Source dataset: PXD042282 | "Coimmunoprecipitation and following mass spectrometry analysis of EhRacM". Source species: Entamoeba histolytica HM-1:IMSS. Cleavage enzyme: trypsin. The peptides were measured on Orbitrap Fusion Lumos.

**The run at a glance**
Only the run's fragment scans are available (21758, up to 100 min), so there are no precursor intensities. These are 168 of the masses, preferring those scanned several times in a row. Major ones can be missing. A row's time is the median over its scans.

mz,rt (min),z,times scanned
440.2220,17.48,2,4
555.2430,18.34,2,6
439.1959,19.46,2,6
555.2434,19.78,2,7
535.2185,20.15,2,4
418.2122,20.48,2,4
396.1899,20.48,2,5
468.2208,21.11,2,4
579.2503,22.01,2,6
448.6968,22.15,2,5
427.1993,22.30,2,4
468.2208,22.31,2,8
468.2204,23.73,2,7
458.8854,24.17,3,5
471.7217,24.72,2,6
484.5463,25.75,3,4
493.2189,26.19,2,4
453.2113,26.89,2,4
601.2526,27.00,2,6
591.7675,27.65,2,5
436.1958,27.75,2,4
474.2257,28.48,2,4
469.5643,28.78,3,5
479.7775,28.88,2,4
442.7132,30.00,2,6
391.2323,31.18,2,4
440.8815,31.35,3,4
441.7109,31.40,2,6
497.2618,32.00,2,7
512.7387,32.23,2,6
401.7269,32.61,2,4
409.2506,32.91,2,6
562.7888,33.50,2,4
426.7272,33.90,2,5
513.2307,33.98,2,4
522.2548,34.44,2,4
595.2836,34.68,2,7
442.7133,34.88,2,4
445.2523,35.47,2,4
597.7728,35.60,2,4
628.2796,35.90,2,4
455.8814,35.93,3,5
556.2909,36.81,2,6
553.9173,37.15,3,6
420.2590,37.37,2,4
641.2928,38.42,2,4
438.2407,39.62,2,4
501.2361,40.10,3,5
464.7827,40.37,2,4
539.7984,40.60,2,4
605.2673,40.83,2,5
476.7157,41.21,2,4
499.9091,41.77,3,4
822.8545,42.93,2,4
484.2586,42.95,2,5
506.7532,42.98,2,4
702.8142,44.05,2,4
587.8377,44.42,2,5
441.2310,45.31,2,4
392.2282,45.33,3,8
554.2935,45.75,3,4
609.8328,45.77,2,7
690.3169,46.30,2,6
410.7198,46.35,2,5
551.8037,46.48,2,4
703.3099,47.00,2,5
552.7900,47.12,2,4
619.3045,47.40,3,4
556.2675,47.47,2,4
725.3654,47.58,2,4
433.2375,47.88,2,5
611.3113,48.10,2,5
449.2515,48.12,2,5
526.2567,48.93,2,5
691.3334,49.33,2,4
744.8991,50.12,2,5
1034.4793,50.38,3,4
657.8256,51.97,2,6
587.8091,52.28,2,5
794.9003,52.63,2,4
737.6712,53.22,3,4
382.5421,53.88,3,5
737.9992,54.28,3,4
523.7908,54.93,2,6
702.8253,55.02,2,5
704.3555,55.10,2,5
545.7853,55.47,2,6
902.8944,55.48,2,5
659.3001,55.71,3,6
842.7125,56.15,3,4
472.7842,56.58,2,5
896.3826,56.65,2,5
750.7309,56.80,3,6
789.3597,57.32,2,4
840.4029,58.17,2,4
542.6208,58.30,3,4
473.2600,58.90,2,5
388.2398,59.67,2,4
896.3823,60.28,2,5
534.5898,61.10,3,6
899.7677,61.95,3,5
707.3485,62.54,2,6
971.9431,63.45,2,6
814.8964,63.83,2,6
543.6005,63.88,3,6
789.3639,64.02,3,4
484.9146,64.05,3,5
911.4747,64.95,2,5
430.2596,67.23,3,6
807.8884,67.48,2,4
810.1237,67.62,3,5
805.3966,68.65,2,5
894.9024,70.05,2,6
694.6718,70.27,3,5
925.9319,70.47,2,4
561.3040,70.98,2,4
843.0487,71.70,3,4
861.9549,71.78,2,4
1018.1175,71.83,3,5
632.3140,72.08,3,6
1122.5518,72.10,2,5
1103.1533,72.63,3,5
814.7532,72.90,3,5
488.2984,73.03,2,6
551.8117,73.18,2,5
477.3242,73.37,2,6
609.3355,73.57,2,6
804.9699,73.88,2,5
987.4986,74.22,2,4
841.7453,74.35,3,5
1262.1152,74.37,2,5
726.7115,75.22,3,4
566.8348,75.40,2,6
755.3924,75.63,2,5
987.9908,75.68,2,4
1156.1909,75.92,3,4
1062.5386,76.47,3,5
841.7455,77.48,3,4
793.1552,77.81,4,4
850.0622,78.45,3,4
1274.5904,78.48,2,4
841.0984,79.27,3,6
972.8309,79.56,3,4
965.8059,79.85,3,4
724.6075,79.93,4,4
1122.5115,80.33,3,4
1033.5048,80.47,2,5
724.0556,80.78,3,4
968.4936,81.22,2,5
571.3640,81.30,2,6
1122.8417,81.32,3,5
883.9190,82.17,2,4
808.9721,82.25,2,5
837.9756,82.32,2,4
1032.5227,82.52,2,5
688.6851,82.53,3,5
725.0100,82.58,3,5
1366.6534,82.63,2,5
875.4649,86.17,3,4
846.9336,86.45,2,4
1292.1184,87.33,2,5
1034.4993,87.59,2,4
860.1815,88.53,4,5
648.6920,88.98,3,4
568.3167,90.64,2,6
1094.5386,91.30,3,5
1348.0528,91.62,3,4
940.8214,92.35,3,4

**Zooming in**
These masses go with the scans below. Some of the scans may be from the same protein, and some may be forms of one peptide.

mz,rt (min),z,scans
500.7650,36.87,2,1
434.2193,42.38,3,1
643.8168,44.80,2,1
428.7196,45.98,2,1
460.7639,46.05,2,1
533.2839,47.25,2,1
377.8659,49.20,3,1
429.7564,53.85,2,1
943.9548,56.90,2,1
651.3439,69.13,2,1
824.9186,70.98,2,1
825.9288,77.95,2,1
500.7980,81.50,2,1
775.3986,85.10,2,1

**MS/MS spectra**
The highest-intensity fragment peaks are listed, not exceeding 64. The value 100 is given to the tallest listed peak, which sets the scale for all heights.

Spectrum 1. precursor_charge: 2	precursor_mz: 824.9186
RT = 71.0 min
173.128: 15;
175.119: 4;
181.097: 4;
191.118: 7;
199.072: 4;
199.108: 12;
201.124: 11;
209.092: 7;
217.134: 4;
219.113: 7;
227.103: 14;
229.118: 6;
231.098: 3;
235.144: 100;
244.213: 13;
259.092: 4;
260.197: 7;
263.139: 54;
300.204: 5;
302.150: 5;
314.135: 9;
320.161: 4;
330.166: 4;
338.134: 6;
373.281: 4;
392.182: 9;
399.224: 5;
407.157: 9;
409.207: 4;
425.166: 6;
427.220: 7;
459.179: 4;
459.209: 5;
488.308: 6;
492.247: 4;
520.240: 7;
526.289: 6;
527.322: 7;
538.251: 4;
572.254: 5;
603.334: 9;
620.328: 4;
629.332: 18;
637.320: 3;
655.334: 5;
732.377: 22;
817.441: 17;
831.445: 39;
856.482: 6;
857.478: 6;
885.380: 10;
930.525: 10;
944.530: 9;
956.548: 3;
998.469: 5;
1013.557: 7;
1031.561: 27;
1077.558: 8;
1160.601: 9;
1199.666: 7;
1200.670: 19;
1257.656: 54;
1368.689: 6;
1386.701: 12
Ion assignments:
260.197	y2 +IK
373.281	y3 +I
488.308	y4 +D
603.334	y5 +D
732.377	y6 +E
831.445	y7 +V
944.530	y8 +I
1031.561	y9 +S
1160.601	y10 +E
1257.656	y11 +P
629.332	y11^2
1386.701	y12 +E
263.139	b2 +YV
392.182	b3 +E
1013.557	y9-18
620.328	y11-18^2
1368.689	y12-18
235.144	a2
173.128	int SI-28
199.108	int EP-28
201.124	int SI
209.092	int EP-18
227.103	int EP
229.118	int VE
314.135	int PES
330.166	int ESI
427.220	int PESI
526.289	int PESIV
Likeliest peptide: YVEPESIVEDDIIK
Probability: 0.99
Protein: Pep3/Vps18 beta-propeller domain-containing protein (EHI_040650, C4M5P4)

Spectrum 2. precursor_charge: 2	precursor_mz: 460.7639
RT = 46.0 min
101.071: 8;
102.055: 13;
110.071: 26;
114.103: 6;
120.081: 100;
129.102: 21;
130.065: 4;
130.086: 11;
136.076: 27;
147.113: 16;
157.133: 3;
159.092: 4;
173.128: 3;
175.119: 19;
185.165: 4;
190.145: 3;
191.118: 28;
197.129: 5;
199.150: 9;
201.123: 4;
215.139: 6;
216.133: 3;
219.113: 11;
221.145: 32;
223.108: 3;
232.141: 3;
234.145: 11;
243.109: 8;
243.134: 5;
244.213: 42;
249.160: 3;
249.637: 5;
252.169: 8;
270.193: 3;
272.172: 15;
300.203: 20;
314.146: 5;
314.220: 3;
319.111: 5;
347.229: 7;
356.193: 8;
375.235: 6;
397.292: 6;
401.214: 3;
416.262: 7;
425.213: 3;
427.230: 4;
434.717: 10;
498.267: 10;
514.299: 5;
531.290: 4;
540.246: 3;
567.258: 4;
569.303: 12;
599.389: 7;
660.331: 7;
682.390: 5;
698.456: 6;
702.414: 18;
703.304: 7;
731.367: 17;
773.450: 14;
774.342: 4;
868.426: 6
Ion assignments:
147.113	y1 +K
234.145	y2 +S
347.229	y3 +L
702.414	y6 +NQL
773.450	y7 +A
219.113	b2 +FA
129.102	y1-18
130.086	y1-17
216.133	y2-18
191.118	a2
314.146	int ANQ
356.193	int NQL
427.230	int ANQL
101.071	imm Q
120.081	imm F
Likeliest peptide: FANQLLSK
Probability: 0.99
Protein: Pep3/Vps18 beta-propeller domain-containing protein (EHI_040650, C4M5P4)

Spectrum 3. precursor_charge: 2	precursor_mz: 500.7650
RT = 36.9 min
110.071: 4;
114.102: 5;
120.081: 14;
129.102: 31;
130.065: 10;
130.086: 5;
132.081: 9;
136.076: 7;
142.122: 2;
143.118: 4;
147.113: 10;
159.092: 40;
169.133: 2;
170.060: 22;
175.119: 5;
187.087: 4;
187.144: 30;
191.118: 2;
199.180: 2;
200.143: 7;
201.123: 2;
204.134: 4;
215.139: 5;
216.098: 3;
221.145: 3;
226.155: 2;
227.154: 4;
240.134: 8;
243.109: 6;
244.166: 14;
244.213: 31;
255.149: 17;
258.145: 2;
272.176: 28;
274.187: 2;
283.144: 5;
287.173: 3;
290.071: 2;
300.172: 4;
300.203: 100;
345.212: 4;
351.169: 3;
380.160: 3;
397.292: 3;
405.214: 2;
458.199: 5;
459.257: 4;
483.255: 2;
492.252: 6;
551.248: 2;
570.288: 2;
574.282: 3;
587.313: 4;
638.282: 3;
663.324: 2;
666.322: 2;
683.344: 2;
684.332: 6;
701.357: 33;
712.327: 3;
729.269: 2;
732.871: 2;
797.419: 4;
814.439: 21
Ion assignments:
147.113	y1 +K
244.166	y2 +P
345.212	y3 +T
459.257	y4 +N
587.313	y5 +Q
701.357	y6 +N
814.439	y7 +L
300.172	b2 +WL
129.102	y1-18
130.086	y1-17
226.155	y2-18
570.288	y5-17
683.344	y6-18
684.332	y6-17
797.419	y7-17
272.176	a2
492.252	precursor-17^2
458.199	int NQNT
159.092	imm W
Likeliest peptide: WLNQNTPK
Probability: 0.99
Protein: dolichyl-diphosphooligosaccharide--protein glycotransferase (EHI_118880, C4LYN6)

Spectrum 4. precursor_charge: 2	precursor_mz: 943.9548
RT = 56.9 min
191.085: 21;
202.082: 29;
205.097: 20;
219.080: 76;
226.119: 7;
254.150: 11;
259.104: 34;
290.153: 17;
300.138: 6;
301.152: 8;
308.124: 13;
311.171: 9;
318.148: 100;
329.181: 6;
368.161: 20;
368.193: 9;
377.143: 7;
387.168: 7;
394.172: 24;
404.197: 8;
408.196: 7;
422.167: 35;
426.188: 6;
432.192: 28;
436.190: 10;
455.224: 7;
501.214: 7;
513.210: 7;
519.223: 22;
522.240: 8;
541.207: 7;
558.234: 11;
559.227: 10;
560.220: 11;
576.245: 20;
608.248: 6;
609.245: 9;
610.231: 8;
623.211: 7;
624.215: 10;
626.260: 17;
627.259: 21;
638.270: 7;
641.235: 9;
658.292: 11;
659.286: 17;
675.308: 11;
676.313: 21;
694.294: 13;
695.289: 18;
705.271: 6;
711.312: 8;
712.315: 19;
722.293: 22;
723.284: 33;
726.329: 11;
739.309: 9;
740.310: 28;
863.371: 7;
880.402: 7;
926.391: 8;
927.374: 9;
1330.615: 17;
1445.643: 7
Ion assignments:
675.308	y5
1330.615	y11
1445.643	y12 +D
329.181	b4
501.214	y8-18^2
311.171	b4-18
Likeliest peptide: IGGTIDPTIQESDYYSK
Probability: 0.90
Protein: dolichyl-diphosphooligosaccharide--protein glycotransferase (EHI_118880, C4LYN6)

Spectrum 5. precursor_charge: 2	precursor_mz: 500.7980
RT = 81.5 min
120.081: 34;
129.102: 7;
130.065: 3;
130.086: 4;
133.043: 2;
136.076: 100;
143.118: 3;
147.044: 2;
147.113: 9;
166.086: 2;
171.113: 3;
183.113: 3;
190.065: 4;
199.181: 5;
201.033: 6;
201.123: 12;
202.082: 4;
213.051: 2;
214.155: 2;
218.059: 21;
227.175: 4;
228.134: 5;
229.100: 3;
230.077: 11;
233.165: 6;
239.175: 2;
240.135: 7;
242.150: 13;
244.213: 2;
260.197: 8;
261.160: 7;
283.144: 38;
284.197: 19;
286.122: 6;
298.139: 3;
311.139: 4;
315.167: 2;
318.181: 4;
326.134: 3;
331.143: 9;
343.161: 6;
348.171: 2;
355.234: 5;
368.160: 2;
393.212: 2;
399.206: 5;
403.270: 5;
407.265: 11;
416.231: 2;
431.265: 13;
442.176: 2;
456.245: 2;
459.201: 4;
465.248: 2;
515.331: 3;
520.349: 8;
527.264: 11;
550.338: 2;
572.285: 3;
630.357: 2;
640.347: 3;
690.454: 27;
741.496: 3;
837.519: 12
Ion assignments:
147.113	y1 +K
260.197	y2 +I
407.265	y3 +F
520.349	y4 +L
690.454	y6 +GI
837.519	y7 +F
311.139	b2 +YF
368.160	b3 +G
129.102	y1-18
130.086	y1-17
283.144	a2
143.118	int GI-28
171.113	int GI
199.181	int IL-28
227.175	int IL
233.165	int LF-28
261.160	int LF
284.197	int GIL
318.181	int FGI
431.265	int FGIL
120.081	imm F
136.076	imm Y
Likeliest peptide: YFGILFIK
Probability: 0.99
Protein: Pep3/Vps18 beta-propeller domain-containing protein (EHI_040650, C4M5P4)

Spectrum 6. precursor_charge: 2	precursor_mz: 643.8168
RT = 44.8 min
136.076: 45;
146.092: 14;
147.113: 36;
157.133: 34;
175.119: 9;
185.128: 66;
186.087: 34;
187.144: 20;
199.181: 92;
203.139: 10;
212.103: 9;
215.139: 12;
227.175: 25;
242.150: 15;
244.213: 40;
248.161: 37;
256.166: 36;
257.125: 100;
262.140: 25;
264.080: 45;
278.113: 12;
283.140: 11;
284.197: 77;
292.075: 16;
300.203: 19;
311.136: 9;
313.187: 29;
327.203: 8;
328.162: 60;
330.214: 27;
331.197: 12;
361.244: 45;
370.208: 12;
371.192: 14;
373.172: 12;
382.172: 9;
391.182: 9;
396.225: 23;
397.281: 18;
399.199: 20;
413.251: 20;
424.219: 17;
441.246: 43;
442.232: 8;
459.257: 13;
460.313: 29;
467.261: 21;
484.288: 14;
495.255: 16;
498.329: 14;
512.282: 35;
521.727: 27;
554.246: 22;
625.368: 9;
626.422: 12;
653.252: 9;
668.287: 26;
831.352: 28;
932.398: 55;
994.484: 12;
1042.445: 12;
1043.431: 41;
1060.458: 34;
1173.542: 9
Ion assignments:
147.113	y1 +K
262.140	y2 +D
391.182	y3 +E
554.246	y4 +Y
668.287	y5 +N
831.352	y6 +Y
932.398	y7 +T
1060.458	y8 +Q
1173.542	y9 +L
227.175	b2 +LL
373.172	y3-18
1042.445	y8-18
1043.431	y8-17
521.727	y8-18^2
199.181	a2
136.076	imm Y
Likeliest peptide: LLQTYNYEDK
Probability: 0.99
Protein: Pep3/Vps18 beta-propeller domain-containing protein (EHI_040650, C4M5P4)

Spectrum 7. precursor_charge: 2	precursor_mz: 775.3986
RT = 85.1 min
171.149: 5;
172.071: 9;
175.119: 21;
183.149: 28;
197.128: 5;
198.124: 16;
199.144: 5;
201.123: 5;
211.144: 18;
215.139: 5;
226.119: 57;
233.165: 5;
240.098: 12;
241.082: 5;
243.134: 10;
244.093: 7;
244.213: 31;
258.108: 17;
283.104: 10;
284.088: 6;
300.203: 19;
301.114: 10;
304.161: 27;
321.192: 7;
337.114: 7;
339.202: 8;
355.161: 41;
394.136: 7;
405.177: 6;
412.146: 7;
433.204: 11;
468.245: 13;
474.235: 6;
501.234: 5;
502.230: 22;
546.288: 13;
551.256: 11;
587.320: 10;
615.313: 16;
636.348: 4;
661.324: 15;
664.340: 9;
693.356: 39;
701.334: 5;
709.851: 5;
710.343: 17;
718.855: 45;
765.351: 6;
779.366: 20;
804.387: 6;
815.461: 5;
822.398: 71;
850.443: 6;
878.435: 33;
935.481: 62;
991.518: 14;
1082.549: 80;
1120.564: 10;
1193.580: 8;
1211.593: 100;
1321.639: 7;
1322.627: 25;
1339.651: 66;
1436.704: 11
Ion assignments:
175.119	y1 +R
304.161	y2 +E
433.204	y3 +E
546.288	y4 +L
693.356	y5 +F
822.398	y6 +E
935.481	y7 +I
1082.549	y8 +F
1211.593	y9 +E
1339.651	y10 +Q
1436.704	y11 +P
718.855	y11^2
211.144	b2 +LP
339.202	b3 +Q
468.245	b4 +E
615.313	b5 +F
804.387	y6-18
1193.580	y9-18
1321.639	y10-18
1322.627	y10-17
661.324	y10-18^2
709.851	y11-18^2
710.343	y11-17^2
321.192	b3-18
183.149	a2
587.320	a5
198.124	int PQ-28
215.139	int IE-28
226.119	int PQ
240.098	int QE-18
243.134	int IE
258.108	int QE
355.161	int PQE
405.177	int QEF
502.230	int PQEF
Likeliest peptide: LPQEFIEFLEER
Probability: 0.99
Protein: Pep3/Vps18 beta-propeller domain-containing protein (EHI_040650, C4M5P4)

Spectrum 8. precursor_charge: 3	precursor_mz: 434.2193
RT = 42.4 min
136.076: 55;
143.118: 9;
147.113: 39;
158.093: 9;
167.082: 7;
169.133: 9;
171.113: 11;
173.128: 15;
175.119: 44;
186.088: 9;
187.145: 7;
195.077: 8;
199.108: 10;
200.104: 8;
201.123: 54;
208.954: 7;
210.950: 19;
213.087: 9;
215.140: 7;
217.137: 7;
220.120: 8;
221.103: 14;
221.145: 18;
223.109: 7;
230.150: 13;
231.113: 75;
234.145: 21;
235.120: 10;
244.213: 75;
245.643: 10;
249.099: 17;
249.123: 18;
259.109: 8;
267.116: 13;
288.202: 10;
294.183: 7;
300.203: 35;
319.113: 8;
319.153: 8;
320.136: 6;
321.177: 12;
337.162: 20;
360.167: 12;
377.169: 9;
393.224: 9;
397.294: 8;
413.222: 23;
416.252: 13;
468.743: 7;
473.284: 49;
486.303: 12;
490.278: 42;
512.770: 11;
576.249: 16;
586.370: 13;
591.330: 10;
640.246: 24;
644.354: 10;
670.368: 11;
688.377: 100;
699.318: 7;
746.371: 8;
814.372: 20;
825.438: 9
Ion assignments:
175.119	y1 +R
393.224	y3 +FA
490.278	y4 +P
245.643	y4^2
591.330	y5 +T
688.377	y6 +P
825.438	y7 +H
413.222	y7^2
512.770	y9^2 +AQ
158.093	y1-17
670.368	y6-18
468.743	y8-17^2
259.109	b2-18
249.123	a2
337.162	int AQH
Likeliest peptide: EFAQHPTPFAR
Probability: 0.99
Protein: Pep3/Vps18 beta-propeller domain-containing protein (EHI_040650, C4M5P4)

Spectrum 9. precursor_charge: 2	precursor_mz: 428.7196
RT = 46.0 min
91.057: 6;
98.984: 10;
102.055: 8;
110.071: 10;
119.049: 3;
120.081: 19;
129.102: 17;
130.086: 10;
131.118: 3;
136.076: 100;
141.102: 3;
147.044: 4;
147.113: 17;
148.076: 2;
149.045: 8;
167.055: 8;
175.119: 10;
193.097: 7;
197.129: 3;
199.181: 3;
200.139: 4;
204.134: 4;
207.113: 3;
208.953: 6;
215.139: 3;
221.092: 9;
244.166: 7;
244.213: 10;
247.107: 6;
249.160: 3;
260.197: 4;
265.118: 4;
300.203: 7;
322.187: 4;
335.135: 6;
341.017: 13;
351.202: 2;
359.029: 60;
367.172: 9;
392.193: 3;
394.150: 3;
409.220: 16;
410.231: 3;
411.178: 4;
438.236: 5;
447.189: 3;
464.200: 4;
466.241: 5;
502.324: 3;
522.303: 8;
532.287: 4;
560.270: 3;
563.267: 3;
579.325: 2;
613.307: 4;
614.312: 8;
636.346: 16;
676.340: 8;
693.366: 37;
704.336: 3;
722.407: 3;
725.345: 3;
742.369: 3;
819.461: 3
Ion assignments:
175.119	y1 +R
322.187	y2 +F
409.220	y3 +S
522.303	y4 +I
636.346	y5 +N
693.366	y6 +G
221.092	b2 +YG
335.135	b3 +N
392.193	y3-17
676.340	y6-17
193.097	a2
120.081	imm F
136.076	imm Y
Likeliest peptide: YGNISFR
Probability: 0.99
Protein: Serine/threonine-protein phosphatase 2A activator (EHI_098850, C4M878)

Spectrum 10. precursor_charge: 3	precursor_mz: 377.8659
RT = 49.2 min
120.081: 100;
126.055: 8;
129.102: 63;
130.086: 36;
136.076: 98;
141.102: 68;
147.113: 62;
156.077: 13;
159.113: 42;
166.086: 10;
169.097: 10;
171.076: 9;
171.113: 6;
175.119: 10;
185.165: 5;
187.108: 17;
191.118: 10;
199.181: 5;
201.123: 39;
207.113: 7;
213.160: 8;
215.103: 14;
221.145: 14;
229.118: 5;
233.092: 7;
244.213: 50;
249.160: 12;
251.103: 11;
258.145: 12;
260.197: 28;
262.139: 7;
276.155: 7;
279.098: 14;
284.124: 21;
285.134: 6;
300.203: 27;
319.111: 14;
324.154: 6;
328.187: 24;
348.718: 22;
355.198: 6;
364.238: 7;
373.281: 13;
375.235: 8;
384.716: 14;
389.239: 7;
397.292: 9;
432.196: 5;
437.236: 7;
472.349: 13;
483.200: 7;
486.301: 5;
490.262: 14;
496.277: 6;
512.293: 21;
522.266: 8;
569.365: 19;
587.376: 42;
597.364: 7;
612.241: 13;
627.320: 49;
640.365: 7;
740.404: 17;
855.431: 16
Ion assignments:
156.077	y1 +H
512.293	y4 +SLR
627.320	y5 +D
740.404	y6 +I
855.431	y7 +D
249.160	a2
136.076	imm Y
Likeliest peptide: IYDIDSLRH
Probability: 0.99
Protein: dolichyl-diphosphooligosaccharide--protein glycotransferase (EHI_118880, C4LYN6)

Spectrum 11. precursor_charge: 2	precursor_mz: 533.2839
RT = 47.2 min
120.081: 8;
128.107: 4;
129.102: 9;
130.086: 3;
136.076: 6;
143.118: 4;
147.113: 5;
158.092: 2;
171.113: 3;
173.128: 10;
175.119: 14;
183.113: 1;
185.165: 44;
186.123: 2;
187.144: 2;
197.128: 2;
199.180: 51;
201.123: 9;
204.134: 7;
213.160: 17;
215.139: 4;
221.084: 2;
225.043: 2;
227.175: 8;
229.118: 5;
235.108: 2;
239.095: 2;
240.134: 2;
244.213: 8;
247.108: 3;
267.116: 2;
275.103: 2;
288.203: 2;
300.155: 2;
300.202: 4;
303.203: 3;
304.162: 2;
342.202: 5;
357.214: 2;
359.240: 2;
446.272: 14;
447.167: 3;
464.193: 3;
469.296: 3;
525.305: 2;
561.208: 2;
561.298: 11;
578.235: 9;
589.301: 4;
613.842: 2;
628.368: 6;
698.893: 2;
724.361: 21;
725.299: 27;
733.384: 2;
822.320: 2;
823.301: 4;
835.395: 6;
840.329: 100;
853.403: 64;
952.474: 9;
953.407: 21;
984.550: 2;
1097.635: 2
Ion assignments:
175.119	y1 +R
288.203	y2 +L
359.240	y3 +A
446.272	y4 +S
561.298	y5 +D
724.361	y6 +Y
853.403	y7 +E
952.474	y8 +V
213.160	b2 +LV
342.202	b3 +E
158.092	y1-17
835.395	y7-18
185.165	a2
136.076	imm Y
Likeliest peptide: LVEYDSALR
Probability: 0.99
Protein: Pep3/Vps18 beta-propeller domain-containing protein (EHI_040650, C4M5P4)
Probably co-isolated: VTGIELNNKPVEVGK/3 at m/z 532.97, with y1 147.113, b2 201.123, y2 204.134, y3 303.203, y6 628.368, y9 984.550, y10 1097.635

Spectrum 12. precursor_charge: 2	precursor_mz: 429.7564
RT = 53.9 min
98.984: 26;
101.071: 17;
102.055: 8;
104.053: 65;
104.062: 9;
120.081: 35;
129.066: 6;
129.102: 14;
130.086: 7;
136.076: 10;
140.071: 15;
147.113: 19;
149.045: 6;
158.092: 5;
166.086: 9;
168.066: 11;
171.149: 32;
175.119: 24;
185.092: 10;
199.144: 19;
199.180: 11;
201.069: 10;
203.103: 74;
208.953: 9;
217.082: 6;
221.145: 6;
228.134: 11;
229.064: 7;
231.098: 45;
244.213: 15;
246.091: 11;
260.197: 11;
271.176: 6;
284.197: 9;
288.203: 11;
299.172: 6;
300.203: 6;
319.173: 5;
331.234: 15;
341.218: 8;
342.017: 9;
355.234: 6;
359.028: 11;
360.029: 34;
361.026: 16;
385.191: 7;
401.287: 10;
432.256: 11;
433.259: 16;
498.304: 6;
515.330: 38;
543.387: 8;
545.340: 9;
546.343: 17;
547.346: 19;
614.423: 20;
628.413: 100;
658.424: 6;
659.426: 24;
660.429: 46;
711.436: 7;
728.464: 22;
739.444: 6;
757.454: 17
Ion assignments:
175.119	y1 +R
288.203	y2 +L
401.287	y3 +L
515.330	y4 +N
628.413	y5 +L
757.454	y6 +E
231.098	b2 +TE
158.092	y1-17
271.176	y2-17
498.304	y4-17
739.444	y6-18
203.103	a2
341.218	int LNL
102.055	imm E
Likeliest peptide: TELNLLR
Probability: 0.99
Protein: Pep3/Vps18 beta-propeller domain-containing protein (EHI_040650, C4M5P4)
Probably co-isolated: VVIILSGR/2 at m/z 428.78, with b2 199.144, y3 319.173, y4 432.256, y5 545.340, y6 658.424

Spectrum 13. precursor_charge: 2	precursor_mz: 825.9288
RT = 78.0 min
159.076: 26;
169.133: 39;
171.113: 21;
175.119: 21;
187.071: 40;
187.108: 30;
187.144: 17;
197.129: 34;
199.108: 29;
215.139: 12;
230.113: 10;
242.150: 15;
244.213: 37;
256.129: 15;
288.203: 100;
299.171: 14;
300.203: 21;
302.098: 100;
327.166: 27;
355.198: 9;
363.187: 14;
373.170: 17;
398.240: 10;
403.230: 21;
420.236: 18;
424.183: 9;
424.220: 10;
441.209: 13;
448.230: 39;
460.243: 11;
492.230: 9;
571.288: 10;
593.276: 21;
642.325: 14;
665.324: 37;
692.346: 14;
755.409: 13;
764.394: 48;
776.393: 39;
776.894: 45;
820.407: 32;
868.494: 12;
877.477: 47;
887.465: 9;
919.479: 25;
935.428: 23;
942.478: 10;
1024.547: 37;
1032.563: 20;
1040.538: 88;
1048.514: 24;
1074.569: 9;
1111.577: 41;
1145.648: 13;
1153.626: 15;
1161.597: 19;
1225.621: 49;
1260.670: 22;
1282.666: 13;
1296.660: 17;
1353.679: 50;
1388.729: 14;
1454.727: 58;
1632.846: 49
Ion assignments:
175.119	y1 +R
288.203	y2 +L
403.230	y3 +D
665.324	y5 +FD
764.394	y6 +V
877.477	y7 +I
1024.547	y8 +F
1111.577	y9 +S
1225.621	y10 +N
1296.660	y11 +A
1353.679	y12 +G
1454.727	y13 +T
776.393	y14^2 +P
197.129	b2 +VP
355.198	b4 +TG
887.465	b9
169.133	a2
230.113	int TGA
256.129	int PTG
327.166	int PTGA
441.209	int PTGAN
776.894	y14^2 isotope
Likeliest peptide: VPTGANSFIVFDDLR
Probability: 0.99
Protein: dolichyl-diphosphooligosaccharide--protein glycotransferase (EHI_118880, C4LYN6)

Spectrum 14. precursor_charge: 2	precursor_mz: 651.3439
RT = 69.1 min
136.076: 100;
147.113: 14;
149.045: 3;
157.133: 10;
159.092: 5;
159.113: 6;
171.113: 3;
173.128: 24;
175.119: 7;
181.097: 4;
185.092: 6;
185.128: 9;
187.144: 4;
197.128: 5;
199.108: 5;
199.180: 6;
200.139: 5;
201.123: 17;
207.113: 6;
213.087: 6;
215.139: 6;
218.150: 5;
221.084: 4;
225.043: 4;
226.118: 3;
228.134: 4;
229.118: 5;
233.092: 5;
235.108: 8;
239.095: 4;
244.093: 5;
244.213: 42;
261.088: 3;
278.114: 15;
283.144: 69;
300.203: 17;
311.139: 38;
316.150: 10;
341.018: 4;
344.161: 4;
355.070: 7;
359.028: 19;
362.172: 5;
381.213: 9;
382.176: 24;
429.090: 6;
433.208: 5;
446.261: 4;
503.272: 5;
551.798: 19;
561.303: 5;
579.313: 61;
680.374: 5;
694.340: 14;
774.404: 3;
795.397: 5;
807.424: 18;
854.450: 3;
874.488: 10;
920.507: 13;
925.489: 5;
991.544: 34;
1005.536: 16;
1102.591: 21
Ion assignments:
147.113	y1 +K
218.150	y2 +A
381.213	y3 +Y
579.313	y5 +PT
694.340	y6 +D
807.424	y7 +L
920.507	y8 +L
991.544	y9 +A
311.139	b2 +FY
382.176	b3 +A
200.139	y2-18
201.123	y2-17
561.303	y5-18
283.144	a2
157.133	int AL-28
171.113	int PT-28
181.097	int PT-18
185.092	int DP-28
185.128	int AL
199.108	int PT
207.113	int YA-28
213.087	int DP
229.118	int LD
235.108	int YA
344.161	int PTY-18
362.172	int PTY
433.208	int PTYA
136.076	imm Y
Likeliest peptide: FYALLDPTYAK
Probability: 0.99
Protein: dolichyl-diphosphooligosaccharide--protein glycotransferase (EHI_118880, C4LYN6)

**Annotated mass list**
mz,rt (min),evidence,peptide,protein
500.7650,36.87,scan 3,WLNQNTPK,dolichyl-diphosphooligosaccharide--protein glycotransferase (C4LYN6)
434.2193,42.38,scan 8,EFAQHPTPFAR,Pep3/Vps18 beta-propeller domain-containing protein (C4M5P4)
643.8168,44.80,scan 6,LLQTYNYEDK,Pep3/Vps18 beta-propeller domain-containing protein (C4M5P4)
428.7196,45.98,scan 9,YGNISFR,Serine/threonine-protein phosphatase 2A activator (C4M878)
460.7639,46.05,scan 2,FANQLLSK,Pep3/Vps18 beta-propeller domain-containing protein (C4M5P4)
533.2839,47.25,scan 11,LVEYDSALR,Pep3/Vps18 beta-propeller domain-containing protein (C4M5P4)
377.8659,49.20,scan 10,IYDIDSLRH,dolichyl-diphosphooligosaccharide--protein glycotransferase (C4LYN6)
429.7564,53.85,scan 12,TELNLLR,Pep3/Vps18 beta-propeller domain-containing protein (C4M5P4)
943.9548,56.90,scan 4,IGGTIDPTIQESDYYSK,dolichyl-diphosphooligosaccharide--protein glycotransferase (C4LYN6)
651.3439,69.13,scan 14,FYALLDPTYAK,dolichyl-diphosphooligosaccharide--protein glycotransferase (C4LYN6)
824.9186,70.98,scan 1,YVEPESIVEDDIIK,Pep3/Vps18 beta-propeller domain-containing protein (C4M5P4)
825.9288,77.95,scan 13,VPTGANSFIVFDDLR,dolichyl-diphosphooligosaccharide--protein glycotransferase (C4LYN6)
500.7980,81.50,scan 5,YFGILFIK,Pep3/Vps18 beta-propeller domain-containing protein (C4M5P4)
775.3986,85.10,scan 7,LPQEFIEFLEER,Pep3/Vps18 beta-propeller domain-containing protein (C4M5P4)

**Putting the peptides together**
- Scans 1, 2, 5, 6, 7, 8, 11 and 12: 8 peptides of Pep3/Vps18 beta-propeller domain-containing protein (EHI_040650, C4M5P4). These scans cover residues 853-872, 896-903, 924-937, 948-956, 987-996, 1121-1127 and 1166-1176 of its 1225 residues.
- Scans 3, 4, 10, 13 and 14: 5 peptides of dolichyl-diphosphooligosaccharide--protein glycotransferase (EHI_118880, C4LYN6). These scans cover residues 325-335, 494-508, 513-520, 604-620 and 702-710 of its 710 residues.